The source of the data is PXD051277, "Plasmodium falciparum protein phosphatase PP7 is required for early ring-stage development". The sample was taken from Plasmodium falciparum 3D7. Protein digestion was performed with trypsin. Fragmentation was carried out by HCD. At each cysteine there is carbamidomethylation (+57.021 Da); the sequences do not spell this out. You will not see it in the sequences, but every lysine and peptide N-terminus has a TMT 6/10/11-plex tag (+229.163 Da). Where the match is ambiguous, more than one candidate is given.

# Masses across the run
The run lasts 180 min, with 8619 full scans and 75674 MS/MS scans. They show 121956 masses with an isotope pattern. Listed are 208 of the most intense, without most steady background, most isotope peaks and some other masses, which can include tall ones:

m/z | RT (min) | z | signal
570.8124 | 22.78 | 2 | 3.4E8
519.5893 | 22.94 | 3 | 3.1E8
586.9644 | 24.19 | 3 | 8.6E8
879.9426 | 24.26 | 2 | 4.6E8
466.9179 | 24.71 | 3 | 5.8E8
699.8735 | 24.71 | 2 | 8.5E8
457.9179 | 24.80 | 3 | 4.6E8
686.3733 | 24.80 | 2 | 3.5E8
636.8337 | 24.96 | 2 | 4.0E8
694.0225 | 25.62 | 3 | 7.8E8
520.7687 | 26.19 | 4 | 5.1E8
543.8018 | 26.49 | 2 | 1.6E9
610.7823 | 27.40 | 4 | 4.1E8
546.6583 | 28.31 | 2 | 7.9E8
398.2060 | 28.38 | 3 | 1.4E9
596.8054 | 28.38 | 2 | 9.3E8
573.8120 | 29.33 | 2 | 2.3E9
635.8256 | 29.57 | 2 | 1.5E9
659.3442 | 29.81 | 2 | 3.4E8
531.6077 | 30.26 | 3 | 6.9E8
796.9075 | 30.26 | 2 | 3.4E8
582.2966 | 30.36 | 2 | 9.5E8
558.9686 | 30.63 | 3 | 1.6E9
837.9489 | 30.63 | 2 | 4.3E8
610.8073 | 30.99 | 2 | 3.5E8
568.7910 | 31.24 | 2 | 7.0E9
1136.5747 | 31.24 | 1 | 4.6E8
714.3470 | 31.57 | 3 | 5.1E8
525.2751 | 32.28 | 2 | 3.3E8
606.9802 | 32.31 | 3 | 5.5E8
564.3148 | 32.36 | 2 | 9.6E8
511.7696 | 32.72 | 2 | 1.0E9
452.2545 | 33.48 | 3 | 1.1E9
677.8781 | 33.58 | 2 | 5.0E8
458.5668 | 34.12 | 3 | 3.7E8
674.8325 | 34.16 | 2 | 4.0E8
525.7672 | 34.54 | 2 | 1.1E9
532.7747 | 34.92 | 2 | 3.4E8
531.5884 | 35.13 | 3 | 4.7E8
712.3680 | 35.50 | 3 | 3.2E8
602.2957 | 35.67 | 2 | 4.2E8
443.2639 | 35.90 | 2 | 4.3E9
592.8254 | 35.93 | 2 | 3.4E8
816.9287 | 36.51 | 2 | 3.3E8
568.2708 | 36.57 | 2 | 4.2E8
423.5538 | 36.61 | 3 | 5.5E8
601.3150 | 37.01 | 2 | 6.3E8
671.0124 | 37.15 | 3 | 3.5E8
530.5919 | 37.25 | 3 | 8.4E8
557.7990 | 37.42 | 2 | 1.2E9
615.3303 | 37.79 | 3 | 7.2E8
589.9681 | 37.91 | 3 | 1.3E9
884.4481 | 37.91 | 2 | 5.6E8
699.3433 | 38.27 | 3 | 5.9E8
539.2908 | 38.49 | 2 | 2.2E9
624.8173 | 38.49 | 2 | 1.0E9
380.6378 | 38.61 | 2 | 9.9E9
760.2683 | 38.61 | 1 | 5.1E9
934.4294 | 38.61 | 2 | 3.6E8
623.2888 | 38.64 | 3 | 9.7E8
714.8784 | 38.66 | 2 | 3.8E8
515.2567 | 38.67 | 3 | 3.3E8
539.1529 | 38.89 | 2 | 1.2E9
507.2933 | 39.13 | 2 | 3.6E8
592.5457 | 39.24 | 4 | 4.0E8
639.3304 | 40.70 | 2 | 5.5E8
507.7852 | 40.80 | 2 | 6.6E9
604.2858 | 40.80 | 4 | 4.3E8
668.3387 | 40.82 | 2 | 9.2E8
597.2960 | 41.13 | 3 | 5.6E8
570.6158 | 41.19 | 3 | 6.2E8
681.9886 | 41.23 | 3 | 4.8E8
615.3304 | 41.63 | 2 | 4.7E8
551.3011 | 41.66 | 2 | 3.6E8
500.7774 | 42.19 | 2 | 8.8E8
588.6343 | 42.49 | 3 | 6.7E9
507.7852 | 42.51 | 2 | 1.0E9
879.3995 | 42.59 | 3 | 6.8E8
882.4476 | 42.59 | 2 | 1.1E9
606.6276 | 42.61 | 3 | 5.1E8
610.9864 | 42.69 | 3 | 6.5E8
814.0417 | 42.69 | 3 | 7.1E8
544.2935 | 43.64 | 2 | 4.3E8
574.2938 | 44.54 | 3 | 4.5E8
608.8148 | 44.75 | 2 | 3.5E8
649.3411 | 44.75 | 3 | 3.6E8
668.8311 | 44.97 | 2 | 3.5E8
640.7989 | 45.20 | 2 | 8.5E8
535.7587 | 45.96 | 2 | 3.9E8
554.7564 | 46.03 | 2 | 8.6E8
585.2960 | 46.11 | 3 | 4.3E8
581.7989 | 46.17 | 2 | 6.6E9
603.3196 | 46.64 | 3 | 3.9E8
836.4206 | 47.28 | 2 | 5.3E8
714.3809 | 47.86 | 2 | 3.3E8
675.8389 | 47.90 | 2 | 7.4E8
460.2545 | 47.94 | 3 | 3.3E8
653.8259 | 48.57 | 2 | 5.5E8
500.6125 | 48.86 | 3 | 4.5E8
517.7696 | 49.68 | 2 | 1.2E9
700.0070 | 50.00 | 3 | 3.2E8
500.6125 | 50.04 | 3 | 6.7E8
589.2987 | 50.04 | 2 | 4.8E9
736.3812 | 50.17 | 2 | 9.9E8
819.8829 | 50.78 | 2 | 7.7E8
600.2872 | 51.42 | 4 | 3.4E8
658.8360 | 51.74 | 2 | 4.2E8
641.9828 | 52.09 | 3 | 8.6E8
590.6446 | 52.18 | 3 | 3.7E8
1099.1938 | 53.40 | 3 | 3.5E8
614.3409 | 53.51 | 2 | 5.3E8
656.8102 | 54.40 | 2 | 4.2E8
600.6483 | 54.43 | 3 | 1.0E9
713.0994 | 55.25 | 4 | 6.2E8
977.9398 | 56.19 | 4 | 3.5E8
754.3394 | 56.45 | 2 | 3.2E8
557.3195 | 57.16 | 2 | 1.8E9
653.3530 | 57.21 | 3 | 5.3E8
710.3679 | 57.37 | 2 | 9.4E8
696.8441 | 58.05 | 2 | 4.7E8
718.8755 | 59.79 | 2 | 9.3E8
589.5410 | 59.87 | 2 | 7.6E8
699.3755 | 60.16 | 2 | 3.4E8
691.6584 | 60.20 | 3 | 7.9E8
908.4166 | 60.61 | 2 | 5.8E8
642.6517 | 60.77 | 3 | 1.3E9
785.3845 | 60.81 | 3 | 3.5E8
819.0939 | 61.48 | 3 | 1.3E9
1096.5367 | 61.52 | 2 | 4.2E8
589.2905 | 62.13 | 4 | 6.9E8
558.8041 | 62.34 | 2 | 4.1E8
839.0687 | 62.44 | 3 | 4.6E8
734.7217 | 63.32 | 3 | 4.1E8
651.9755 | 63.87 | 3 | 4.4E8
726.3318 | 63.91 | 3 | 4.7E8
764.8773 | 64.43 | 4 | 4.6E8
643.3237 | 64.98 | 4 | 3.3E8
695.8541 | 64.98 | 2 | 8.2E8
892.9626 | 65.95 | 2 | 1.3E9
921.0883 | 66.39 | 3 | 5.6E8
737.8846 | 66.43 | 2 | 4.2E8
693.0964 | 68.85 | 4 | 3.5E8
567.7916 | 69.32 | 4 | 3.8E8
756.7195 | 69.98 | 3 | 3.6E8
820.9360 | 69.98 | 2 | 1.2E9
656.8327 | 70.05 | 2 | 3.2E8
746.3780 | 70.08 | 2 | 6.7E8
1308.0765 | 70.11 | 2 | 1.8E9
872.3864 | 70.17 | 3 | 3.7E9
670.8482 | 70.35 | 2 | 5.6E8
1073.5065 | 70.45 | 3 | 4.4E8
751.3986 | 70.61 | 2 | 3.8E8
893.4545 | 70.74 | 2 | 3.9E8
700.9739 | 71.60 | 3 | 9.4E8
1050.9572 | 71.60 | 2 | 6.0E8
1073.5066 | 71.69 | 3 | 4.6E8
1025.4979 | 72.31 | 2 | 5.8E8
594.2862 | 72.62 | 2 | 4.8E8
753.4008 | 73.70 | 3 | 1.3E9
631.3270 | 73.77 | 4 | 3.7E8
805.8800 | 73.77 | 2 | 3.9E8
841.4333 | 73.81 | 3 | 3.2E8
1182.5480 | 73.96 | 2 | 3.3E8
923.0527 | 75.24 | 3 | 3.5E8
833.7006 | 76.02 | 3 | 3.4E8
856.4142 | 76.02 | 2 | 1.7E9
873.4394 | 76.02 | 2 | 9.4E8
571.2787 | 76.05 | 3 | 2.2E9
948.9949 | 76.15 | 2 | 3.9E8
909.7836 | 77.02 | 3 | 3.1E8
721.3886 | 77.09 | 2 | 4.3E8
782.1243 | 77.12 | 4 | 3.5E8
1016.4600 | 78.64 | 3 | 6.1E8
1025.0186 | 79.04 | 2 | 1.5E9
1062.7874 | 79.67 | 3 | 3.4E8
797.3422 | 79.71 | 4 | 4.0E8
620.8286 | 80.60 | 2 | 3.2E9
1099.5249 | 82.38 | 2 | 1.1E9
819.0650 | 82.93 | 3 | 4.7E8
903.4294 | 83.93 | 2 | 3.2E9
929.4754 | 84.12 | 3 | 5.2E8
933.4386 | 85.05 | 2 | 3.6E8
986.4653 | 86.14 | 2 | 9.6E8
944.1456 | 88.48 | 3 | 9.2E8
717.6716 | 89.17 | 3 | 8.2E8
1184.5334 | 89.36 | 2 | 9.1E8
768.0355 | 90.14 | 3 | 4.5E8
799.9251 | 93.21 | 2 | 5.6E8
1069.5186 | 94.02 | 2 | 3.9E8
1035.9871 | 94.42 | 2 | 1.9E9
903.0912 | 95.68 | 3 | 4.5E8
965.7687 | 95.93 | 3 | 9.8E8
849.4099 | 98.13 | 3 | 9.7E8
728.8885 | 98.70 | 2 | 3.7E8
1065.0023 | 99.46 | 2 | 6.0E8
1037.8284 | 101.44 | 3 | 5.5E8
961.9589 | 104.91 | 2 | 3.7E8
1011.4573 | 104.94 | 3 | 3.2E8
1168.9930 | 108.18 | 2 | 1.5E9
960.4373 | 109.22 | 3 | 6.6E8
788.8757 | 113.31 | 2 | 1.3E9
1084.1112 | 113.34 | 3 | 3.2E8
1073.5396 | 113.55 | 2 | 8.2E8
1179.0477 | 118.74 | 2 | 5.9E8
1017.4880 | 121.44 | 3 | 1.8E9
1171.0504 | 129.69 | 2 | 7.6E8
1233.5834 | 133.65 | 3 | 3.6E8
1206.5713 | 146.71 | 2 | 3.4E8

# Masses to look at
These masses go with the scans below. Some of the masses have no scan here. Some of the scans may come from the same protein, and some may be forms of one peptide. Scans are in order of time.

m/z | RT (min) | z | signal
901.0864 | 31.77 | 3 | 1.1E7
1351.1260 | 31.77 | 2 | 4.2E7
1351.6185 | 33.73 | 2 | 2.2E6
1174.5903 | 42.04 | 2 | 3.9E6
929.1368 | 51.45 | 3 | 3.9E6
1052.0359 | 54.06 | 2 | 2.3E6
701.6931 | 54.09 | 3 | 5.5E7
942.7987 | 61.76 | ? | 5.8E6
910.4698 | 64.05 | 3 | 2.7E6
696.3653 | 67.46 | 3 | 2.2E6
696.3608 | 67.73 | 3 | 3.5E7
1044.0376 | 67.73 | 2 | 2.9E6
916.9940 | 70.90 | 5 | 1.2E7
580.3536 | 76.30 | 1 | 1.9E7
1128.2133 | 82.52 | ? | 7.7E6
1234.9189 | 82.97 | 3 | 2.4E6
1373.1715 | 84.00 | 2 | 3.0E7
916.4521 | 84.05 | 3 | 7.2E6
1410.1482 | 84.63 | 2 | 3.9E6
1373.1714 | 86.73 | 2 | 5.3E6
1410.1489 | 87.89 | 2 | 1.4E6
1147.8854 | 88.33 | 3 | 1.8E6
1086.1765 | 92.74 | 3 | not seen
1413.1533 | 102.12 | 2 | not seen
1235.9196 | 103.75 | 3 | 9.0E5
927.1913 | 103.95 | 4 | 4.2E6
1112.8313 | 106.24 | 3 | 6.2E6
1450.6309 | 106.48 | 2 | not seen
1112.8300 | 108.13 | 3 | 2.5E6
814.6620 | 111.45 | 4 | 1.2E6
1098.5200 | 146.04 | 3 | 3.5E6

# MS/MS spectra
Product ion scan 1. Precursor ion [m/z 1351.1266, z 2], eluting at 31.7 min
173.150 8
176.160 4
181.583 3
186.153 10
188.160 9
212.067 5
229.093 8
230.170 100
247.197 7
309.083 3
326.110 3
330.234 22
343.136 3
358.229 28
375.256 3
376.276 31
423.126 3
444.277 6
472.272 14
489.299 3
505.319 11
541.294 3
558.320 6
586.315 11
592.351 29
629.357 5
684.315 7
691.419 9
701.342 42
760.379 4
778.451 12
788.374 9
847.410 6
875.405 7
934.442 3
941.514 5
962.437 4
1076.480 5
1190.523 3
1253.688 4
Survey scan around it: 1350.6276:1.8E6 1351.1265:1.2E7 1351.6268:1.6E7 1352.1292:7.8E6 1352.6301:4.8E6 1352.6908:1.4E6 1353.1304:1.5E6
Rank 1: QNNDSSSNNNNNNNYSVSEK - 99%
Source protein: RNA helicase (PF3D7_1459000, Q8IKP1)
Annotated peaks: 229.093 -> int. NN, 230.170 -> tag ion, 330.234 -> a(1), 343.136 -> int. NNN, 358.229 -> b(1), 376.276 -> y(1), 444.277 -> a(2), 472.272 -> b(2), 505.319 -> y(2), 558.320 -> a(3), 586.315 -> b(3), 592.351 -> y(3), 684.315 -> b(4)-NH3, 691.419 -> y(4), 701.342 -> b(4), 760.379 -> a(5), 778.451 -> y(5), 788.374 -> b(5), 847.410 -> a(6), 875.405 -> b(6), 934.442 -> a(7), 941.514 -> y(6), 962.437 -> b(7), 1076.480 -> b(8), 1190.523 -> b(9)

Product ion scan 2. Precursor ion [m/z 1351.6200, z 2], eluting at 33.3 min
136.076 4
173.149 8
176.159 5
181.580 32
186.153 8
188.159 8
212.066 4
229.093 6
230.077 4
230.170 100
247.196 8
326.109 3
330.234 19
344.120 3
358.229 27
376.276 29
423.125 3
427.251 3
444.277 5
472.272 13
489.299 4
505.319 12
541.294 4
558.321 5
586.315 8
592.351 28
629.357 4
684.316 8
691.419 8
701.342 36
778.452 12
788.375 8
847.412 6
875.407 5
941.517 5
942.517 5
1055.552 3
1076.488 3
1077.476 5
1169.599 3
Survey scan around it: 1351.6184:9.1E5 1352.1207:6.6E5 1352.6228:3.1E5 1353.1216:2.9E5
Rank 1: QNNDSSSN[Deamidated]NNNNNNYSVSEK - 25%; QNNDSSSNNNNN[Deamidated]NNYSVSEK - 20%; QNNDSSSNN[Deamidated]NNNNNYSVSEK - 15%; QNNDSSSNNN[Deamidated]NNNNYSVSEK - 15%
The doubt is over which residue is modified.
Source protein: RNA helicase (PF3D7_1459000, Q8IKP1), if the peptide is right
Annotated peaks (first sequence): 136.076 -> imm. Y, 229.093 -> int. NN, 230.077 -> int. ND, 230.170 -> tag ion, 330.234 -> a(1), 344.120 -> int. NND, 358.229 -> b(1), 376.276 -> y(1), 444.277 -> a(2), 472.272 -> b(2), 505.319 -> y(2), 558.321 -> a(3), 586.315 -> b(3), 592.351 -> y(3), 684.316 -> b(4)-NH3, 691.419 -> y(4), 701.342 -> b(4), 778.452 -> y(5), 788.375 -> b(5), 847.412 -> a(6), 875.407 -> b(6), 941.517 -> y(6), 942.517 -> y(6) 13C, 1055.552 -> y(7), 1169.599 -> y(8)

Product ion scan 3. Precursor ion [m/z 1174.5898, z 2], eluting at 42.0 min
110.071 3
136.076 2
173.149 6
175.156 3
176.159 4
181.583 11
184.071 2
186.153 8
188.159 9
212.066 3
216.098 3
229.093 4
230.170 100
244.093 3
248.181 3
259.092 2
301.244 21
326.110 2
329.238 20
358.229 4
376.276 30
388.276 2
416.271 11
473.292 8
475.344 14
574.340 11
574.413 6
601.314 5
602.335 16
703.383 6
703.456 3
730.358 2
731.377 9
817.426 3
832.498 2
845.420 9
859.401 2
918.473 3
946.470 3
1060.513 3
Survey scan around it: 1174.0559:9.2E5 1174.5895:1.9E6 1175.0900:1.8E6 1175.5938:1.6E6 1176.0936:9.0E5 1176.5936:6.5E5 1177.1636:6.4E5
Rank 1: VSGEENTNNNNNEEVVK - 99%
Source protein: RNA helicase (PF3D7_1459000, Q8IKP1)
Annotated peaks: 216.098 -> int. NT, 229.093 -> int. NN, 230.170 -> tag ion, 244.093 -> int. EN, 259.092 -> int. EE, 301.244 -> a(1), 329.238 -> b(1), 376.276 -> y(1), 388.276 -> a(2), 416.271 -> b(2), 473.292 -> b(3), 475.344 -> y(2), 574.340 -> a(4), 574.413 -> y(3), 602.335 -> b(4), 703.383 -> a(5), 703.456 -> y(4), 731.377 -> b(5), 817.426 -> a(6), 832.498 -> y(5), 845.420 -> b(6), 918.473 -> a(7), 946.470 -> b(7), 1060.513 -> b(8)

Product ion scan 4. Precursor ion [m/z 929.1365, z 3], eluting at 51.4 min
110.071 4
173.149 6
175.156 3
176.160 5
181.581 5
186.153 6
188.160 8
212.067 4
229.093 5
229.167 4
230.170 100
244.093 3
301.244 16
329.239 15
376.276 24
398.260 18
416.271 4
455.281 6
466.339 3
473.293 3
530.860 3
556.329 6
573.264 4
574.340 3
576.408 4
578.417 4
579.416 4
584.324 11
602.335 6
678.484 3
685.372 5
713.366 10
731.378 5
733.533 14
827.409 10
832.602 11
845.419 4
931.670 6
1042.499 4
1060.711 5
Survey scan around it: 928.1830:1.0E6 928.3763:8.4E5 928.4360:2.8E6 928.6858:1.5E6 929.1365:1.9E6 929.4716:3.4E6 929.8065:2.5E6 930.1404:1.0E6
Compared with scan 3, this peptide measures about 437.22 Da heavier. Recurring here: scan 3's b(1), b(2), b(3), b(4), b(5), b(6) and y(1).
Rank 1: VSGEENT[Phospho]NNNNNEEVVKK - 95%
Source protein: RNA helicase (PF3D7_1459000, Q8IKP1)
Annotated peaks: 229.093 -> int. NN, 230.170 -> tag ion, 244.093 -> int. EN, 301.244 -> a(1), 329.239 -> b(1), 376.276 -> y(1), 398.260 -> b(2)-H2O, 416.271 -> b(2), 455.281 -> b(3)-H2O, 466.339 -> y(4)²⁺, 473.293 -> b(3), 530.860 -> y(5)²⁺, 574.340 -> a(4), 584.324 -> b(4)-H2O, 602.335 -> b(4), 713.366 -> b(5)-H2O, 731.378 -> b(5), 733.533 -> y(2), 827.409 -> b(6)-H2O, 832.602 -> y(3), 845.419 -> b(6), 931.670 -> y(4), 1042.499 -> b(8)-H3PO4, 1060.711 -> y(5)

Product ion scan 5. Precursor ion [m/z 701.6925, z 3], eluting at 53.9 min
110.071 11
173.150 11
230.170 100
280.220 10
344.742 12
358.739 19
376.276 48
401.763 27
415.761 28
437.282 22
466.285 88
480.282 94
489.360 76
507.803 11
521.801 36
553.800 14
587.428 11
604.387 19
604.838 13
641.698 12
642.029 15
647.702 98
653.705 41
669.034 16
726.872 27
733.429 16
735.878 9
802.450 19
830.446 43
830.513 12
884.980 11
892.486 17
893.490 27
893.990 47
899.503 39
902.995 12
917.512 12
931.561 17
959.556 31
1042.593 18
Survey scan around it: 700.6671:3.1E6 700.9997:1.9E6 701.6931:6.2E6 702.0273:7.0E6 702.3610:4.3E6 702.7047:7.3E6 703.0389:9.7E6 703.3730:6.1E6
Rank 1: KENEM[Oxidation]PS[Phospho]EDLK - 99%
Source protein: RNA helicase (PF3D7_1459000, Q8IKP1)
Annotated peaks: 230.170 -> tag ion, 358.739 -> b(2)²⁺, 376.276 -> y(1), 415.761 -> b(3)²⁺, 480.282 -> b(4)²⁺, 489.360 -> y(2), 553.800 -> b(5)²⁺, 587.428 -> b(1), 604.387 -> y(3), 669.034 -> precursor-H3PO4³⁺, 733.429 -> y(4), 802.450 -> y(5)-H3PO4, 830.513 -> b(3), 899.503 -> y(6)-H3PO4, 931.561 -> a(4), 959.556 -> b(4), 1042.593 -> b(5)-CH4SO

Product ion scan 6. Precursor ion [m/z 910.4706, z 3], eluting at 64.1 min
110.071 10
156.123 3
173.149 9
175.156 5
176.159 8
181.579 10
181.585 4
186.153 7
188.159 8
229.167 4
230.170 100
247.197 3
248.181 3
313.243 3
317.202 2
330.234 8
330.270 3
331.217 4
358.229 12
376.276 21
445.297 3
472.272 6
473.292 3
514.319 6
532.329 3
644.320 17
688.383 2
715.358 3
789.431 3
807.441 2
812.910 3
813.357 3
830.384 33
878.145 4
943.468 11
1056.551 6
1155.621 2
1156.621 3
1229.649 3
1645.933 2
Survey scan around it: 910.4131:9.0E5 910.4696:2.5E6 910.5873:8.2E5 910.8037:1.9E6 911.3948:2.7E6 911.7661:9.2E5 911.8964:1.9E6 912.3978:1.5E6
Rank 1: QNGDADIIVTNKDEQSS[Phospho]K - 75%; QNGDADIIVTNKDEQS[Phospho]SK - 15%
The doubt is over which residue is modified.
Source protein: RNA helicase (PF3D7_1459000, Q8IKP1)
Annotated peaks (first sequence): 230.170 -> tag ion, 330.234 -> a(1), 358.229 -> b(1), 376.276 -> y(1), 445.297 -> y(2)-H3PO4, 472.272 -> b(2), 532.329 -> y(3)-H3PO4, 644.320 -> b(4), 688.383 -> y(8)-H3PO4²⁺, 715.358 -> b(5), 789.431 -> y(5)-H3PO4, 813.357 -> b(6)-NH3, 830.384 -> b(6), 943.468 -> b(7), 1056.551 -> b(8), 1155.621 -> b(9), 1156.621 -> b(9) 13C

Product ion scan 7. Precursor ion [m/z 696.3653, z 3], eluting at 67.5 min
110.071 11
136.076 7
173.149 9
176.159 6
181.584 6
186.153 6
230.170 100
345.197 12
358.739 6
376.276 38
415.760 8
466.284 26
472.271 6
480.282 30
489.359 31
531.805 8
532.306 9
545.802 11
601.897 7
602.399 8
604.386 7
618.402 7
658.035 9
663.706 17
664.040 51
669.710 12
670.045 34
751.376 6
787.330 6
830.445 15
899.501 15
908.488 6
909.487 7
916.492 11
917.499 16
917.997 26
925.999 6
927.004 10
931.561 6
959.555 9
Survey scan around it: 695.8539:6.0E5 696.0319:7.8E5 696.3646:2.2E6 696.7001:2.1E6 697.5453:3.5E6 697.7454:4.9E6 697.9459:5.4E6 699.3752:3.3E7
Against scan 5, the neutral mass is about 15.98 Da lighter. Recurring here: that scan's b(2)²⁺, b(3)²⁺, b(4), b(4)²⁺, y(1), y(2) and y(3). Shifted by that mass, divided by the ion's charge: that scan's b(5)²⁺ to 545.802.
Rank 1: KENEMPS[Phospho]EDLK - 90%
Source protein: RNA helicase (PF3D7_1459000, Q8IKP1)
Annotated peaks: 230.170 -> tag ion, 358.739 -> b(2)²⁺, 376.276 -> y(1), 415.760 -> b(3)²⁺, 480.282 -> b(4)²⁺, 489.359 -> y(2), 545.802 -> b(5)²⁺, 604.386 -> y(3), 663.706 -> precursor-H3PO4³⁺, 899.501 -> y(6)-H3PO4, 931.561 -> a(4), 959.555 -> b(4)

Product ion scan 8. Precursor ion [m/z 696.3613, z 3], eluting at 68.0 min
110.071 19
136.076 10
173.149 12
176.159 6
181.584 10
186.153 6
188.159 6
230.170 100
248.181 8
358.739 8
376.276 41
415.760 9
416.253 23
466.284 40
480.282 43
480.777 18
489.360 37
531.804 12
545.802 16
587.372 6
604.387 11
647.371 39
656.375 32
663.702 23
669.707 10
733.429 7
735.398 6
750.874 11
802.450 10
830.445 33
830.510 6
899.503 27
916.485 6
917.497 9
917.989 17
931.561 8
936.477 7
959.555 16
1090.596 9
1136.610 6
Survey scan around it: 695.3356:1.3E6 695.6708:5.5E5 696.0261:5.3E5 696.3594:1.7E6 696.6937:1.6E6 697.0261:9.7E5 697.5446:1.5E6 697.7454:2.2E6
Same precursor as scan 7. Recurring here: that scan's b(2)²⁺, b(3)²⁺, b(4), b(4)²⁺, b(5)²⁺, y(1), y(2) and y(3).
Rank 1: KENEMPS[Phospho]EDLK - 99%
Source protein: RNA helicase (PF3D7_1459000, Q8IKP1)
Annotated peaks: 230.170 -> tag ion, 358.739 -> b(2)²⁺, 376.276 -> y(1), 415.760 -> b(3)²⁺, 480.282 -> b(4)²⁺, 489.360 -> y(2), 545.802 -> b(5)²⁺, 604.387 -> y(3), 663.702 -> precursor-H3PO4³⁺, 733.429 -> y(4), 750.874 -> b(9)-H3PO4²⁺, 802.450 -> y(5)-H3PO4, 830.510 -> b(3), 899.503 -> y(6)-H3PO4, 931.561 -> a(4), 959.555 -> b(4), 1090.596 -> b(5)

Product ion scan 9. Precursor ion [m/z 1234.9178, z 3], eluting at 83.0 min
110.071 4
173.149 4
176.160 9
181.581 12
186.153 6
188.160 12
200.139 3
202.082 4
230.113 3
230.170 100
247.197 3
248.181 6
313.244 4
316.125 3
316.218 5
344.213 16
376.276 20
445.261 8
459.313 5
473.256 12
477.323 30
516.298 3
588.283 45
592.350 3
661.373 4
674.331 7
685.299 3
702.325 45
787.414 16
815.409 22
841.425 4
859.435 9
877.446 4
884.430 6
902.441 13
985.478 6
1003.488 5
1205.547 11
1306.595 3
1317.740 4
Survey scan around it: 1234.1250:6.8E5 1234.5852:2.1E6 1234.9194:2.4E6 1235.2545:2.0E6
Rank 1: NEDNISTSDTQNVS[Phospho]NNIITKSES[Phospho]DTK isolated at M+1 - 40%; NEDNISTSDTQNVSNNIIT[Phospho]KSES[Phospho]DTK isolated at M+1 - 25%; NEDNISTSDTQNVS[Phospho]NNIITKS[Phospho]ESDTK isolated at M+1 - 15%; NEDNISTSDTQNVSNNIIT[Phospho]KS[Phospho]ESDTK isolated at M+1 - 10%
The doubt is over which residue is modified.
Source protein: RNA helicase (PF3D7_1459000, Q8IKP1)
Annotated peaks (first sequence): 230.113 -> int. TQ, 230.170 -> tag ion, 316.218 -> a(1), 344.213 -> b(1), 376.276 -> y(1), 445.261 -> a(2), 459.313 -> y(2)-H2O, 473.256 -> b(2), 477.323 -> y(2), 588.283 -> b(3), 592.350 -> y(3), 661.373 -> y(4)-H3PO4, 674.331 -> a(4), 685.299 -> b(4)-NH3, 702.325 -> b(4), 787.414 -> a(5), 815.409 -> b(5), 877.446 -> y(6)-H3PO4, 884.430 -> b(6)-H2O, 902.441 -> b(6), 985.478 -> b(7)-H2O, 1003.488 -> b(7), 1205.547 -> b(9), 1306.595 -> b(10)

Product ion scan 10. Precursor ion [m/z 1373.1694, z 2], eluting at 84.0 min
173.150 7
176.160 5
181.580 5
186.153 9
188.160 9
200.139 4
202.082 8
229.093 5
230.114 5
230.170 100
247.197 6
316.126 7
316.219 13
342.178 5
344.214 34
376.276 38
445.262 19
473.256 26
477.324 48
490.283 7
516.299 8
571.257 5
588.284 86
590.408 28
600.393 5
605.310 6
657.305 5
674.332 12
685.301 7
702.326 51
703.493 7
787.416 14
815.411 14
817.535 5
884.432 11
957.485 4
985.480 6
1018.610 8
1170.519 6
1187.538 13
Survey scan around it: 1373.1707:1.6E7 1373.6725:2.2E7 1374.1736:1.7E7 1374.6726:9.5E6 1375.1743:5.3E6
Rank 1: NEDNIS[Phospho]TSDTQNVSNNIITK - 55%; NEDNIST[Phospho]SDTQNVSNNIITK - 20%; NEDNISTS[Phospho]DTQNVSNNIITK - 20%
The doubt is over which residue is modified.
Source protein: RNA helicase (PF3D7_1459000, Q8IKP1)
Annotated peaks (first sequence): 202.082 -> int. SN, 229.093 -> int. NN, 230.114 -> int. TQ, 230.170 -> tag ion, 316.126 -> int. SNN, 316.219 -> a(1), 342.178 -> int. QNV, 344.214 -> b(1), 376.276 -> y(1), 445.262 -> a(2), 473.256 -> b(2), 477.324 -> y(2), 571.257 -> b(3)-NH3, 588.284 -> b(3), 590.408 -> y(3), 674.332 -> a(4), 685.301 -> b(4)-NH3, 702.326 -> b(4), 703.493 -> y(4), 787.416 -> a(5), 815.411 -> b(5), 817.535 -> y(5), 884.432 -> b(6)-H3PO4, 985.480 -> b(7)-H3PO4, 1018.610 -> y(7), 1187.538 -> b(9)-H3PO4

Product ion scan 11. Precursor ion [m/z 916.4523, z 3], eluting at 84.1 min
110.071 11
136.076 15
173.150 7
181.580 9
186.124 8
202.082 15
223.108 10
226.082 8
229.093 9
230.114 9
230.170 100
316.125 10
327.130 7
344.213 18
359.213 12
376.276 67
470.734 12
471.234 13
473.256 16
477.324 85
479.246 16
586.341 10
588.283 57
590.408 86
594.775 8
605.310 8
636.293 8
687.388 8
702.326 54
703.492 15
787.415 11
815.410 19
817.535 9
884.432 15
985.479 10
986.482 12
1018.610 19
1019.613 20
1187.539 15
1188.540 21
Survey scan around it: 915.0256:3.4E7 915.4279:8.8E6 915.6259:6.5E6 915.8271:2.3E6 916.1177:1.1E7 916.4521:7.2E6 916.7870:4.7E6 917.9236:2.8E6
Rank 1: NEDNIS[Phospho]TSDTQNVSNNIITK isolated at M+2 - 70%; NEDNIST[Phospho]SDTQNVSNNIITK isolated at M+2 - 15%; NEDNISTS[Phospho]DTQNVSNNIITK isolated at M+2 - 10%
The doubt is over which residue is modified.
Source protein: RNA helicase (PF3D7_1459000, Q8IKP1)
Annotated peaks (first sequence): 202.082 -> int. SN, 229.093 -> int. NN, 230.114 -> int. TQ, 230.170 -> tag ion, 316.125 -> int. SNN, 344.213 -> b(1), 376.276 -> y(1), 473.256 -> b(2), 477.324 -> y(2), 588.283 -> b(3), 590.408 -> y(3), 702.326 -> b(4), 703.492 -> y(4), 787.415 -> a(5), 815.410 -> b(5), 817.535 -> y(5), 884.432 -> b(6)-H3PO4, 985.479 -> b(7)-H3PO4, 986.482 -> b(7)-H3PO4 13C, 1018.610 -> y(7), 1019.613 -> y(7) 13C, 1187.539 -> b(9)-H3PO4, 1188.540 -> b(9)-H3PO4 13C

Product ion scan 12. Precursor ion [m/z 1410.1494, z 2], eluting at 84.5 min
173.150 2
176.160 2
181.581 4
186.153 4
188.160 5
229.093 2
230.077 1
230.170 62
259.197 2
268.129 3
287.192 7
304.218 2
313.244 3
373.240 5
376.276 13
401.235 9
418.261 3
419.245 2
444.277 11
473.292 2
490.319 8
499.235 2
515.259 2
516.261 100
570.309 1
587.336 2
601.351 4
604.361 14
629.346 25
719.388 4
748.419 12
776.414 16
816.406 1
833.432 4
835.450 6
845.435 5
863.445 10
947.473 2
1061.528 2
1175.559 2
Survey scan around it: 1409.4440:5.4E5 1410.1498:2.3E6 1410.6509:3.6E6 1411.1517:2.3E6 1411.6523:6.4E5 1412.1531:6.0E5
Rank 1: GNDLFSPTSSS[Phospho]IENNNNDNNK - 30%; GNDLFSPTSS[Phospho]SIENNNNDNNK - 25%; GNDLFSPTS[Phospho]SSIENNNNDNNK - 20%; GNDLFSPT[Phospho]SSSIENNNNDNNK - 15%
The doubt is over which residue is modified.
Source protein: RNA helicase (PF3D7_1459000, Q8IKP1)
Annotated peaks (first sequence): 229.093 -> int. NN, 230.077 -> int. ND, 230.170 -> tag ion, 259.197 -> a(1), 287.192 -> b(1), 373.240 -> a(2), 376.276 -> y(1), 401.235 -> b(2), 473.292 -> y(2)-NH3, 490.319 -> y(2), 499.235 -> b(3)-NH3, 516.261 -> b(3), 587.336 -> y(3)-NH3, 601.351 -> a(4), 604.361 -> y(3), 629.346 -> b(4), 719.388 -> y(4), 748.419 -> a(5), 776.414 -> b(5), 816.406 -> y(5)-NH3, 833.432 -> y(5), 835.450 -> a(6), 845.435 -> b(6)-H2O, 863.445 -> b(6), 947.473 -> y(6), 1175.559 -> y(8)

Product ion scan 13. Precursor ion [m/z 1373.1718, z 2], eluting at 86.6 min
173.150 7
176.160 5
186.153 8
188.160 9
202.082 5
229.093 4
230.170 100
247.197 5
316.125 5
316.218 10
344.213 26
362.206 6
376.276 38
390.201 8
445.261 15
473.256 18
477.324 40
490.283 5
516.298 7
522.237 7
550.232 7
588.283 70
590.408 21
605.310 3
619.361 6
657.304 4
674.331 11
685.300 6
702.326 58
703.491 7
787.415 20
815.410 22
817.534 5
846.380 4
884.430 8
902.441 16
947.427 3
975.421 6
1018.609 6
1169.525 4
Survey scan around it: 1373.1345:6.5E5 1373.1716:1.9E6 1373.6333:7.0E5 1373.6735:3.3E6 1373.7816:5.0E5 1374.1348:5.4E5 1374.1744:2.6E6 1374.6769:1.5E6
Rank 1: NEDNISTS[Phospho]DTQNVSNNIITK - 50%; NEDNIST[Phospho]SDTQNVSNNIITK - 30%; NEDNISTSDT[Phospho]QNVSNNIITK - 15%
The doubt is over which residue is modified.
Source protein: RNA helicase (PF3D7_1459000, Q8IKP1)
Annotated peaks (first sequence): 202.082 -> int. SN, 229.093 -> int. NN, 230.170 -> tag ion, 316.125 -> int. SNN, 316.218 -> a(1), 344.213 -> b(1), 376.276 -> y(1), 445.261 -> a(2), 473.256 -> b(2), 477.324 -> y(2), 588.283 -> b(3), 590.408 -> y(3), 674.331 -> a(4), 685.300 -> b(4)-NH3, 702.326 -> b(4), 703.491 -> y(4), 787.415 -> a(5), 815.410 -> b(5), 817.534 -> y(5), 884.430 -> b(6)-H2O, 902.441 -> b(6), 1018.609 -> y(7)

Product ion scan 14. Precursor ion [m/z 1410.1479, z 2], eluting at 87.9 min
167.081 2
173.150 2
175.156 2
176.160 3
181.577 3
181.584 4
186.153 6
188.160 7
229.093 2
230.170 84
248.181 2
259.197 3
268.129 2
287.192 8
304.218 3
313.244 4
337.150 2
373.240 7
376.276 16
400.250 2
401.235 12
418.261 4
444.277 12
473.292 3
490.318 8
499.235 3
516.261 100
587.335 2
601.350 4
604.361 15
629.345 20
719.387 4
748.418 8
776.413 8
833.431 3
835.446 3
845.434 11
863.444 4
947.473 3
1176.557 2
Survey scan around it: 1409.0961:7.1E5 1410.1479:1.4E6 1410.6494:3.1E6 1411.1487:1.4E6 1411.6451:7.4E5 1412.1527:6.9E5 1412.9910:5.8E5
Rank 1: GNDLFSPTSSS[Phospho]IENNNNDNNK - 30%; GNDLFSPTSS[Phospho]SIENNNNDNNK - 25%; GNDLFSPTS[Phospho]SSIENNNNDNNK - 20%; GNDLFSPT[Phospho]SSSIENNNNDNNK - 15%
The doubt is over which residue is modified.
Source protein: RNA helicase (PF3D7_1459000, Q8IKP1)
Annotated peaks (first sequence): 229.093 -> int. NN, 230.170 -> tag ion, 259.197 -> a(1), 287.192 -> b(1), 373.240 -> a(2), 376.276 -> y(1), 401.235 -> b(2), 473.292 -> y(2)-NH3, 490.318 -> y(2), 499.235 -> b(3)-NH3, 516.261 -> b(3), 587.335 -> y(3)-NH3, 601.350 -> a(4), 604.361 -> y(3), 629.345 -> b(4), 719.387 -> y(4), 748.418 -> a(5), 776.413 -> b(5), 833.431 -> y(5), 835.446 -> a(6), 845.434 -> b(6)-H2O, 863.444 -> b(6), 947.473 -> y(6)

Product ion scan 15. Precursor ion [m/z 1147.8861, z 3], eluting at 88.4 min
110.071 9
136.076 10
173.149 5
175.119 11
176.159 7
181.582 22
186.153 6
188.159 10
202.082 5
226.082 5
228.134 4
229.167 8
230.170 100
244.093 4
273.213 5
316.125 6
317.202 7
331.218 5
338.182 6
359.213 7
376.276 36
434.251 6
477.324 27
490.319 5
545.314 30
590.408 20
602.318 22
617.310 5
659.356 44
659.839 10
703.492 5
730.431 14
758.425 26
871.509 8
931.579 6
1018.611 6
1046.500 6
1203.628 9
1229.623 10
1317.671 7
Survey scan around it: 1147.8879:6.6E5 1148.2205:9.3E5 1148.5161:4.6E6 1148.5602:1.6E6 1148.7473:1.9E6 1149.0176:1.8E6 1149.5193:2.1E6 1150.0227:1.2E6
Rank 1: EEKNEDNIS[Phospho]TS[Phospho]DTQNVSNNIITK isolated at M+1 - 20%; EEKNEDNIS[Phospho]TSDT[Phospho]QNVSNNIITK isolated at M+1 - 15%; EEKNEDNIS[Phospho]T[Phospho]SDTQNVSNNIITK isolated at M+1 - 15%; EEKNEDNIST[Phospho]S[Phospho]DTQNVSNNIITK isolated at M+1 - 10%
The doubt is over which residue is modified.
Source protein: RNA helicase (PF3D7_1459000, Q8IKP1), if the peptide is right
Annotated peaks (first sequence): 230.170 -> tag ion, 316.125 -> int. SNN, 331.218 -> a(1), 359.213 -> b(1), 376.276 -> y(1), 477.324 -> y(2), 590.408 -> y(3), 602.318 -> b(6)²⁺, 703.492 -> y(4), 931.579 -> y(6), 1018.611 -> y(7), 1203.628 -> b(6), 1317.671 -> b(7)

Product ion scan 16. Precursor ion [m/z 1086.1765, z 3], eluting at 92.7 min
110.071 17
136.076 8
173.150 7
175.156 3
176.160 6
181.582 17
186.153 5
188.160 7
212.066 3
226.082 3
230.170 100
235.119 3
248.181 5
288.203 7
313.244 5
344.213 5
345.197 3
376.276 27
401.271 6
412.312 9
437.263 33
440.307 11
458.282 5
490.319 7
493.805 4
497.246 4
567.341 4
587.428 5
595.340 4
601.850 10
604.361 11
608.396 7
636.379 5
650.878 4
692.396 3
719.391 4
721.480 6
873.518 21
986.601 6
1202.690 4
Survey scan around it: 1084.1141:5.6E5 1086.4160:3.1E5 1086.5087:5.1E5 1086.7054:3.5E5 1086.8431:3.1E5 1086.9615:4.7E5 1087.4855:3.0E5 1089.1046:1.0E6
Rank 1: KGNDLFS[Phospho]PTSSS[Phospho]IENNNNDNNK - 25%; KGNDLFS[Phospho]PTS[Phospho]SSIENNNNDNNK - 25%; KGNDLFS[Phospho]PTSS[Phospho]SIENNNNDNNK - 25%; KGNDLFS[Phospho]PT[Phospho]SSSIENNNNDNNK - 15%
The doubt is over which residue is modified.
Source protein: RNA helicase (PF3D7_1459000, Q8IKP1)
Annotated peaks (first sequence): 230.170 -> tag ion, 376.276 -> y(1), 437.263 -> b(4)²⁺, 490.319 -> y(2), 493.805 -> b(5)²⁺, 567.341 -> b(6)²⁺, 587.428 -> b(1), 601.850 -> b(7)-H3PO4²⁺, 604.361 -> y(3), 719.391 -> y(4), 873.518 -> b(4), 986.601 -> b(5), 1202.690 -> b(7)-H3PO4

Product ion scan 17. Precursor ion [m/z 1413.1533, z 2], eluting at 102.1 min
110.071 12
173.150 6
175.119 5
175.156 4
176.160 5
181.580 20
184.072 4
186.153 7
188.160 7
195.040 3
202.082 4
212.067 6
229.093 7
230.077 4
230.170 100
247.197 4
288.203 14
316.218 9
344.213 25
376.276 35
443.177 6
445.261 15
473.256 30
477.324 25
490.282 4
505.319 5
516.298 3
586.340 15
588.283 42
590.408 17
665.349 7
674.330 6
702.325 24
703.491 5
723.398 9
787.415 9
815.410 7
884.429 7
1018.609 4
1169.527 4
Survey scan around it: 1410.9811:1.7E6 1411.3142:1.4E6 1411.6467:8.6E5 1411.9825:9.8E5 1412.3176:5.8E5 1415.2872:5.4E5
Rank 1: NEDNIS[Phospho]TS[Phospho]DTQNVSNNIITK - 30%; NEDNIS[Phospho]TSDT[Phospho]QNVSNNIITK - 25%; NEDNIS[Phospho]T[Phospho]SDTQNVSNNIITK - 15%; NEDNISTS[Phospho]DT[Phospho]QNVSNNIITK - 10%
The doubt is over which residue is modified.
Source protein: RNA helicase (PF3D7_1459000, Q8IKP1), if the peptide is right
Annotated peaks (first sequence): 184.072 -> int. SN-H2O, 202.082 -> int. SN, 229.093 -> int. NN, 230.077 -> int. DN, 230.170 -> tag ion, 316.218 -> a(1), 344.213 -> b(1), 376.276 -> y(1), 445.261 -> a(2), 473.256 -> b(2), 477.324 -> y(2), 588.283 -> b(3), 590.408 -> y(3), 674.330 -> a(4), 702.325 -> b(4), 703.491 -> y(4), 787.415 -> a(5), 815.410 -> b(5), 884.429 -> b(6)-H3PO4, 1018.609 -> y(7)

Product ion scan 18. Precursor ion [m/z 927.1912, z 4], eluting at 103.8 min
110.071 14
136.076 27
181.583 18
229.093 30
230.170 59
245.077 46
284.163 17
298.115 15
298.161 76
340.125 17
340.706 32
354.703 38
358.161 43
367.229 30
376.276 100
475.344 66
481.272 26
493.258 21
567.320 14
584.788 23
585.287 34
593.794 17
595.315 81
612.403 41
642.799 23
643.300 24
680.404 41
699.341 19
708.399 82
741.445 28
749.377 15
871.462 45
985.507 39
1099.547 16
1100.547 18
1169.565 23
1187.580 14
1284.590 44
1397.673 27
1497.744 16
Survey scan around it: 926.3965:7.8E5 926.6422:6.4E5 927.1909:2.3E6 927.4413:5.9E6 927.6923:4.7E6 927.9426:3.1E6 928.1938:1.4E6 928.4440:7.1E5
Rank 1: HNNIYNNSVQNNIDEIVIDS[Phospho]DEDEHVK - 99%
Source protein: JmjC domain-containing protein, putative (PF3D7_0809900, Q8IAT4)
Annotated peaks: 110.071 -> imm. H, 136.076 -> imm. Y, 229.093 -> int. NN, 230.170 -> tag ion, 245.077 -> int. DE, 298.161 -> b(3)²⁺, 354.703 -> b(4)²⁺, 358.161 -> int. IDE, 367.229 -> b(1), 376.276 -> y(1), 475.344 -> y(2), 481.272 -> b(2), 493.258 -> b(6)²⁺, 567.320 -> a(3), 584.788 -> b(8)-H2O²⁺, 593.794 -> b(8)²⁺, 595.315 -> b(3), 612.403 -> y(3), 642.799 -> y(9)-H3PO4²⁺, 643.300 -> y(9)-H3PO4²⁺ 13C, 680.404 -> a(4), 699.341 -> y(10)-H3PO4²⁺, 708.399 -> b(4), 741.445 -> y(4), 871.462 -> b(5), 985.507 -> b(6), 1099.547 -> b(7), 1100.547 -> y(7), 1284.590 -> y(9)-H3PO4, 1397.673 -> y(10)-H3PO4

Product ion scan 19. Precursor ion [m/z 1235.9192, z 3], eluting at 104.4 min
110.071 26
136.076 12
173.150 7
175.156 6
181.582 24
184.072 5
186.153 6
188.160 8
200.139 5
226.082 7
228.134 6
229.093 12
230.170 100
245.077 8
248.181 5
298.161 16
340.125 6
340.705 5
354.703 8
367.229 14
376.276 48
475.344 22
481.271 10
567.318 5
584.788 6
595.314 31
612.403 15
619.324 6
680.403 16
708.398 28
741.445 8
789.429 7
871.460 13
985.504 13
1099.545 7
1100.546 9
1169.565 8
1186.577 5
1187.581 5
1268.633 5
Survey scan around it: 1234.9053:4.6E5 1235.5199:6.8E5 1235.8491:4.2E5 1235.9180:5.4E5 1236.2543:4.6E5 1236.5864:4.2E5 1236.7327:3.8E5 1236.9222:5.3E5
Same neutral mass as scan 18, in a different charge state. A modification may sit on another residue here, which would move the fragments between the two sites. The peaks in common include that scan's b(5), b(6), b(7), y(1), y(2), y(3), y(4) and y(7).
Rank 1: HNNIYNNS[Phospho]VQNNIDEIVIDSDEDEHVK - 60%; HNNIYNNSVQNNIDEIVIDS[Phospho]DEDEHVK - 35%
The doubt is over which residue is modified.
Source protein: JmjC domain-containing protein, putative (PF3D7_0809900, Q8IAT4)
Annotated peaks (first sequence): 110.071 -> imm. H, 136.076 -> imm. Y, 200.139 -> int. NI-CO, 228.134 -> int. NI, 229.093 -> int. NN, 230.170 -> tag ion, 245.077 -> int. DE, 298.161 -> b(3)²⁺, 354.703 -> b(4)²⁺, 367.229 -> b(1), 376.276 -> y(1), 475.344 -> y(2), 481.271 -> b(2), 567.318 -> a(3), 584.788 -> b(8)-H3PO4²⁺, 595.314 -> b(3), 612.403 -> y(3), 680.403 -> a(4), 708.398 -> b(4), 741.445 -> y(4), 871.460 -> b(5), 985.504 -> b(6), 1099.545 -> b(7), 1100.546 -> y(7), 1169.565 -> y(8)-H2O, 1187.581 -> y(8)

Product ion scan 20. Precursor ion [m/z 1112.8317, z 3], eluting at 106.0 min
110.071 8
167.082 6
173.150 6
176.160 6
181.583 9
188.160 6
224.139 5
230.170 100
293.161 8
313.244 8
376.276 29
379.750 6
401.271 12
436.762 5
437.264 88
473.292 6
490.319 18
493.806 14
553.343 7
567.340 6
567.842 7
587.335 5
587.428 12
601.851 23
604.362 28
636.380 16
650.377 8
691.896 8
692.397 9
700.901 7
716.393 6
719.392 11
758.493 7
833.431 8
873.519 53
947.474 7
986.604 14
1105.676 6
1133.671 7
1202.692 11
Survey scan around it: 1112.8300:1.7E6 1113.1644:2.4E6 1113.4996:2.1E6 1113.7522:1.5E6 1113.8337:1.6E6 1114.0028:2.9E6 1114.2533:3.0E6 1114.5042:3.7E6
Rank 1: KGNDLFS[Phospho]PTSS[Phospho]S[Phospho]IENNNNDNNK - 35%; KGNDLFS[Phospho]PTS[Phospho]SS[Phospho]IENNNNDNNK - 25%; KGNDLFS[Phospho]PTS[Phospho]S[Phospho]SIENNNNDNNK - 25%
The doubt is over which residue is modified.
Source protein: RNA helicase (PF3D7_1459000, Q8IKP1)
Annotated peaks (first sequence): 230.170 -> tag ion, 376.276 -> y(1), 379.750 -> b(3)²⁺, 437.264 -> b(4)²⁺, 473.292 -> y(2)-NH3, 490.319 -> y(2), 493.806 -> b(5)²⁺, 567.340 -> b(6)²⁺, 567.842 -> b(6)²⁺ 13C, 587.335 -> y(3)-NH3, 587.428 -> b(1), 601.851 -> b(7)-H3PO4²⁺, 604.362 -> y(3), 650.377 -> b(8)-H3PO4²⁺, 700.901 -> b(9)-H3PO4²⁺, 719.392 -> y(4), 758.493 -> b(3), 833.431 -> y(5), 873.519 -> b(4), 947.474 -> y(6), 986.604 -> b(5), 1105.676 -> a(6), 1133.671 -> b(6), 1202.692 -> b(7)-H3PO4

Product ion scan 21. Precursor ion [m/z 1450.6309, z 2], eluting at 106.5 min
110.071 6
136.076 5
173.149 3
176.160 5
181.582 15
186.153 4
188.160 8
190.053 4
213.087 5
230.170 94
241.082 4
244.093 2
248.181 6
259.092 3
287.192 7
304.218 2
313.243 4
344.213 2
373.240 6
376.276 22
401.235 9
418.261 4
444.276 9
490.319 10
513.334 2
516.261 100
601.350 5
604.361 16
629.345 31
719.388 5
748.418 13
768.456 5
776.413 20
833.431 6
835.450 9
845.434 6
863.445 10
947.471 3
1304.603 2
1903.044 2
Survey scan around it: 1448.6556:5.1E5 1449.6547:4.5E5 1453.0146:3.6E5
Rank 1: GNDLFSPTS[Phospho]S[Phospho]SIENNNNDNNK isolated at M+1 - 15%; GNDLFSPTS[Phospho]SS[Phospho]IENNNNDNNK isolated at M+1 - 15%; GNDLFSPTSS[Phospho]S[Phospho]IENNNNDNNK isolated at M+1 - 15%; GNDLFSPT[Phospho]SSS[Phospho]IENNNNDNNK isolated at M+1 - 15%
The doubt is over which residue is modified.
Source protein: RNA helicase (PF3D7_1459000, Q8IKP1), if the peptide is right
Annotated peaks (first sequence): 230.170 -> tag ion, 244.093 -> int. EN, 287.192 -> b(1), 373.240 -> a(2), 376.276 -> y(1), 401.235 -> b(2), 490.319 -> y(2), 516.261 -> b(3), 601.350 -> a(4), 604.361 -> y(3), 629.345 -> b(4), 719.388 -> y(4), 748.418 -> a(5), 776.413 -> b(5), 833.431 -> y(5), 835.450 -> a(6), 845.434 -> b(6)-H2O, 863.445 -> b(6), 947.471 -> y(6), 1304.603 -> y(9)

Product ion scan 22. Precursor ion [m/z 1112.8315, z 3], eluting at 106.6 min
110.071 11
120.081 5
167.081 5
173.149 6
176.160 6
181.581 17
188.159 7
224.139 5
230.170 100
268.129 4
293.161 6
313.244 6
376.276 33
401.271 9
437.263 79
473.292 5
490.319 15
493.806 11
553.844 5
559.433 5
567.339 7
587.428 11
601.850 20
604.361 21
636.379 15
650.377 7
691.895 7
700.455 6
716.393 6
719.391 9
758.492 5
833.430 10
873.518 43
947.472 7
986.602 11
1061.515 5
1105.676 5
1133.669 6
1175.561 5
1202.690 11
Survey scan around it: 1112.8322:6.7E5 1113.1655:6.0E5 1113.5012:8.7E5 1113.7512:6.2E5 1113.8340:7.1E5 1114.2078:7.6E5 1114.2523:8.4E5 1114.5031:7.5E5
Rank 1: KGNDLFS[Phospho]PTSS[Phospho]S[Phospho]IENNNNDNNK - 25%; KGNDLFS[Phospho]PTS[Phospho]S[Phospho]SIENNNNDNNK - 20%; KGNDLFS[Phospho]PTS[Phospho]SS[Phospho]IENNNNDNNK - 20%; KGNDLFS[Phospho]PT[Phospho]S[Phospho]SSIENNNNDNNK - 10%
The doubt is over which residue is modified.
Source protein: RNA helicase (PF3D7_1459000, Q8IKP1), if the peptide is right
Annotated peaks (first sequence): 120.081 -> imm. F, 230.170 -> tag ion, 376.276 -> y(1), 437.263 -> b(4)²⁺, 473.292 -> y(2)-NH3, 490.319 -> y(2), 493.806 -> b(5)²⁺, 559.433 -> a(1), 567.339 -> b(6)²⁺, 587.428 -> b(1), 601.850 -> b(7)-H3PO4²⁺, 604.361 -> y(3), 650.377 -> b(8)-H3PO4²⁺, 719.391 -> y(4), 758.492 -> b(3), 833.430 -> y(5), 873.518 -> b(4), 947.472 -> y(6), 986.602 -> b(5), 1061.515 -> y(7), 1105.676 -> a(6), 1133.669 -> b(6), 1175.561 -> y(8), 1202.690 -> b(7)-H3PO4

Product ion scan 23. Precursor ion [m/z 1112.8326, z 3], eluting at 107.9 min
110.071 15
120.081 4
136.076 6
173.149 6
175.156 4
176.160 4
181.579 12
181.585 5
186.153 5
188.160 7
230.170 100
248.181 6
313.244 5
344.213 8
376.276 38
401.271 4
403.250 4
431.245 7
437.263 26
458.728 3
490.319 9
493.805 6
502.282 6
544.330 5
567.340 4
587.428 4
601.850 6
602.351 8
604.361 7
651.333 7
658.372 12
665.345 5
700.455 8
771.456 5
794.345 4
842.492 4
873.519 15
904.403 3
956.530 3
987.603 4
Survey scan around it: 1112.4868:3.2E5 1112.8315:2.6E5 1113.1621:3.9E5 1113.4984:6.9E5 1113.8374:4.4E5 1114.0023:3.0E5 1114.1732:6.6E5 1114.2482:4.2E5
Rank 1: KGNDLFS[Phospho]PTSS[Phospho]S[Phospho]IENNNNDNNK - 20%; KGNDLFS[Phospho]PTS[Phospho]S[Phospho]SIENNNNDNNK - 20%; KGNDLFS[Phospho]PTS[Phospho]SS[Phospho]IENNNNDNNK - 20%; KGNDLFS[Phospho]PT[Phospho]SS[Phospho]SIENNNNDNNK - 10%
The doubt is over which residue is modified.
Source protein: RNA helicase (PF3D7_1459000, Q8IKP1), if the peptide is right
Annotated peaks (first sequence): 120.081 -> imm. F, 230.170 -> tag ion, 376.276 -> y(1), 437.263 -> b(4)²⁺, 490.319 -> y(2), 493.805 -> b(5)²⁺, 567.340 -> b(6)²⁺, 587.428 -> b(1), 601.850 -> b(7)-H3PO4²⁺, 602.351 -> b(7)-H3PO4²⁺ 13C, 604.361 -> y(3), 873.519 -> b(4)

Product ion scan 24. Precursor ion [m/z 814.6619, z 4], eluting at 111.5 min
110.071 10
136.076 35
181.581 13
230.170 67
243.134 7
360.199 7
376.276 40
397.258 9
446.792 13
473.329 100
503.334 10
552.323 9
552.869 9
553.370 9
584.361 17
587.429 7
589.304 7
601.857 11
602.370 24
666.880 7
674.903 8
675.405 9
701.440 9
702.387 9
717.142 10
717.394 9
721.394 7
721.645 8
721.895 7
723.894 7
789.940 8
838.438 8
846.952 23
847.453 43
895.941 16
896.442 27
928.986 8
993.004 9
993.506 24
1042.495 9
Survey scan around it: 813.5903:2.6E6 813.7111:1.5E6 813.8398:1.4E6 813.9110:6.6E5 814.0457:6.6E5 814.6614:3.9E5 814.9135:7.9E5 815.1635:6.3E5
Rank 1: KHS[Phospho]VLVEDNDDYEIEETVEPK - 99%
Source protein: RNA helicase (PF3D7_1459000, Q8IKP1)
Annotated peaks: 110.071 -> imm. H, 136.076 -> imm. Y, 230.170 -> tag ion, 243.134 -> int. EI, 376.276 -> y(1), 397.258 -> b(3)-H3PO4²⁺, 446.792 -> b(4)-H3PO4²⁺, 473.329 -> y(2), 503.334 -> b(5)-H3PO4²⁺, 552.323 -> b(5)²⁺, 552.869 -> b(6)-H3PO4²⁺, 553.370 -> b(6)-H3PO4²⁺ 13C, 584.361 -> y(3)-H2O, 587.429 -> b(1), 601.857 -> b(6)²⁺, 602.370 -> y(3), 674.903 -> b(8)-H3PO4²⁺, 675.405 -> b(8)-H3PO4²⁺ 13C, 701.440 -> y(4), 723.894 -> b(8)²⁺, 846.952 -> b(11)-H3PO4²⁺, 847.453 -> b(11)-H3PO4²⁺ 13C, 895.941 -> b(11)²⁺, 896.442 -> b(11)²⁺ 13C, 993.004 -> b(13)-H3PO4²⁺

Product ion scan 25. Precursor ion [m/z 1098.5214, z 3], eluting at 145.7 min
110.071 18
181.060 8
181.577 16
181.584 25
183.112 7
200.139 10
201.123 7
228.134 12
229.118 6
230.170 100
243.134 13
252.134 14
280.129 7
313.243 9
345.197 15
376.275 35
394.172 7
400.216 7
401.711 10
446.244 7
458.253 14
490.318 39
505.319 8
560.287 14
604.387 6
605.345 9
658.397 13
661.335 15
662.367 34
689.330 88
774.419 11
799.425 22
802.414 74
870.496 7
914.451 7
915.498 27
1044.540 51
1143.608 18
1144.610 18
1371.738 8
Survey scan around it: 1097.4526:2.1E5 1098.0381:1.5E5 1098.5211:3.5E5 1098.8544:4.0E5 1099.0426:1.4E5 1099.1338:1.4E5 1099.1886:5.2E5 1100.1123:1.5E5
Rank 1: DTNEIIEVINILDT[Phospho]DNEEDHGDNK - 99%
Source protein: JmjC domain-containing protein, putative (PF3D7_0809900, Q8IAT4)
Annotated peaks: 110.071 -> imm. H, 200.139 -> int. IN-CO, 201.123 -> int. EV-CO, 228.134 -> int. IN, 229.118 -> int. EV, 230.170 -> tag ion, 243.134 -> int. EI, 345.197 -> b(1), 376.275 -> y(1), 400.216 -> y(5)²⁺, 446.244 -> b(2), 490.318 -> y(2), 560.287 -> b(3), 605.345 -> y(3), 661.335 -> a(4), 662.367 -> y(4), 689.330 -> b(4), 774.419 -> a(5), 799.425 -> y(5), 802.414 -> b(5), 914.451 -> y(6), 915.498 -> b(6), 1044.540 -> b(7), 1143.608 -> b(8), 1144.610 -> b(8) 13C

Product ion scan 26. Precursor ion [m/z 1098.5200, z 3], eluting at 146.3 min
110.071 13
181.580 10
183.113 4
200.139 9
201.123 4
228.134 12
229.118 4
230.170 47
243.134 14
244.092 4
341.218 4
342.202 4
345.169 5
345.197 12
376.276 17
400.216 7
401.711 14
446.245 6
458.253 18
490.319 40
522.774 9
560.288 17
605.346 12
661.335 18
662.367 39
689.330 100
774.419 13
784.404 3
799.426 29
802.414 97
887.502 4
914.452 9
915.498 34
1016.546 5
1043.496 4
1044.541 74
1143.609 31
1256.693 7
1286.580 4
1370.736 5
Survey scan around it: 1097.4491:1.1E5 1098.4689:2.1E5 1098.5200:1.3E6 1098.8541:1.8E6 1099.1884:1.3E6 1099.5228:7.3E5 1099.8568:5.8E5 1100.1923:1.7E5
The same precursor as scan 25. Recurring here: scan 25's b(8), y(1), y(2), y(3), y(4), y(5), y(5)²⁺ and y(6).
Rank 1: DTNEIIEVINILDT[Phospho]DNEEDHGDNK - 99%
Source protein: JmjC domain-containing protein, putative (PF3D7_0809900, Q8IAT4)
Annotated peaks: 110.071 -> imm. H, 200.139 -> int. IN-CO, 201.123 -> int. EV-CO, 228.134 -> int. IN, 229.118 -> int. EV, 230.170 -> tag ion, 243.134 -> int. EI, 244.092 -> int. NE, 341.218 -> int. INI, 342.202 -> int. IEV, 345.197 -> b(1), 376.276 -> y(1), 400.216 -> y(5)²⁺, 446.245 -> b(2), 490.319 -> y(2), 560.288 -> b(3), 605.346 -> y(3), 661.335 -> a(4), 662.367 -> y(4), 689.330 -> b(4), 774.419 -> a(5), 784.404 -> b(5)-H2O, 799.426 -> y(5), 802.414 -> b(5), 887.502 -> a(6), 914.452 -> y(6), 915.498 -> b(6), 1016.546 -> a(7), 1043.496 -> y(7), 1044.541 -> b(7), 1143.609 -> b(8), 1256.693 -> b(9), 1286.580 -> y(9), 1370.736 -> b(10)

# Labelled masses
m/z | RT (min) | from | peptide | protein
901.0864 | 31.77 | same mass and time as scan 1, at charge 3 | QNNDSSSNNNNNNNYSVSEK | RNA helicase (Q8IKP1)
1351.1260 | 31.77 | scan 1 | QNNDSSSNNNNNNNYSVSEK | RNA helicase (Q8IKP1)
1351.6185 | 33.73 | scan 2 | QNNDSSSN[Deamidated]NNNNNNYSVSEK (only a guess) | RNA helicase (Q8IKP1), if the peptide is right
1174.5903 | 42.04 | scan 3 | VSGEENTNNNNNEEVVK | RNA helicase (Q8IKP1)
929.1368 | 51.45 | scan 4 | VSGEENT[Phospho]NNNNNEEVVKK | RNA helicase (Q8IKP1)
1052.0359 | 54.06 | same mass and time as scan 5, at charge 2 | KENEM[Oxidation]PS[Phospho]EDLK | RNA helicase (Q8IKP1)
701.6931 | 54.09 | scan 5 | KENEM[Oxidation]PS[Phospho]EDLK | RNA helicase (Q8IKP1)
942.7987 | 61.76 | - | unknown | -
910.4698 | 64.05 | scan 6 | QNGDADIIVTNKDEQSS[Phospho]K (site uncertain) | RNA helicase (Q8IKP1)
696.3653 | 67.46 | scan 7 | KENEMPS[Phospho]EDLK | RNA helicase (Q8IKP1)
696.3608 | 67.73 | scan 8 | KENEMPS[Phospho]EDLK | RNA helicase (Q8IKP1)
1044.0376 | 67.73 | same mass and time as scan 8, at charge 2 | KENEMPS[Phospho]EDLK | RNA helicase (Q8IKP1)
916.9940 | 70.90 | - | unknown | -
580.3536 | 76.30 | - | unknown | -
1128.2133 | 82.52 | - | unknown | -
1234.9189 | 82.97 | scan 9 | NEDNISTSDTQNVS[Phospho]NNIITKSES[Phospho]DTK isolated at M+1 (site uncertain) | RNA helicase (Q8IKP1)
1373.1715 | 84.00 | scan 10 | NEDNIS[Phospho]TSDTQNVSNNIITK (site uncertain) | RNA helicase (Q8IKP1)
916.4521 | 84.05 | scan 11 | NEDNIS[Phospho]TSDTQNVSNNIITK isolated at M+2 (site uncertain) | RNA helicase (Q8IKP1)
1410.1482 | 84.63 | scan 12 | GNDLFSPTSSS[Phospho]IENNNNDNNK (site uncertain) | RNA helicase (Q8IKP1)
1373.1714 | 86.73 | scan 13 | NEDNISTS[Phospho]DTQNVSNNIITK (site uncertain) | RNA helicase (Q8IKP1)
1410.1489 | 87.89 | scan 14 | GNDLFSPTSSS[Phospho]IENNNNDNNK (site uncertain) | RNA helicase (Q8IKP1)
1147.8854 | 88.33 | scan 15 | EEKNEDNIS[Phospho]TS[Phospho]DTQNVSNNIITK isolated at M+1 (only a guess) | RNA helicase (Q8IKP1), if the peptide is right
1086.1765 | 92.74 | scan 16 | KGNDLFS[Phospho]PTSSS[Phospho]IENNNNDNNK (site uncertain) | RNA helicase (Q8IKP1)
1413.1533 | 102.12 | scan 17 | NEDNIS[Phospho]TS[Phospho]DTQNVSNNIITK (only a guess) | RNA helicase (Q8IKP1), if the peptide is right
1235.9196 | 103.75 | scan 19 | HNNIYNNS[Phospho]VQNNIDEIVIDSDEDEHVK (site uncertain) | JmjC domain-containing protein, putative (Q8IAT4)
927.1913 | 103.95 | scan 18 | HNNIYNNSVQNNIDEIVIDS[Phospho]DEDEHVK | JmjC domain-containing protein, putative (Q8IAT4)
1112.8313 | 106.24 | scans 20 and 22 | KGNDLFS[Phospho]PTSS[Phospho]S[Phospho]IENNNNDNNK (site uncertain) | RNA helicase (Q8IKP1)
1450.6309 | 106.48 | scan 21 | GNDLFSPTS[Phospho]S[Phospho]SIENNNNDNNK isolated at M+1 (only a guess) | RNA helicase (Q8IKP1), if the peptide is right
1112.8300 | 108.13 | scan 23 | KGNDLFS[Phospho]PTSS[Phospho]S[Phospho]IENNNNDNNK (only a guess) | RNA helicase (Q8IKP1), if the peptide is right
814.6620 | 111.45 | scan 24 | KHS[Phospho]VLVEDNDDYEIEETVEPK | RNA helicase (Q8IKP1)
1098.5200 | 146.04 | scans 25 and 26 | DTNEIIEVINILDT[Phospho]DNEEDHGDNK | JmjC domain-containing protein, putative (Q8IAT4)

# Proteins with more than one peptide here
- Scans 1, 3, 4, 5, 6, 7, 8, 9, 10, 11, 12, 13, 14, 16, 20 and 24: 10 peptides of RNA helicase (PF3D7_1459000, Q8IKP1). These scans cover residues 16-33, 162-172, 184-268 and 292-313 of its 741 residues. Scans 2, 15, 17, 21, 22 and 23 may belong here too.
- Scans 18, 19, 25 and 26: 2 peptides of JmjC domain-containing protein, putative (PF3D7_0809900, Q8IAT4). These scans cover residues 498-524 and 556-579 of its 1259 residues.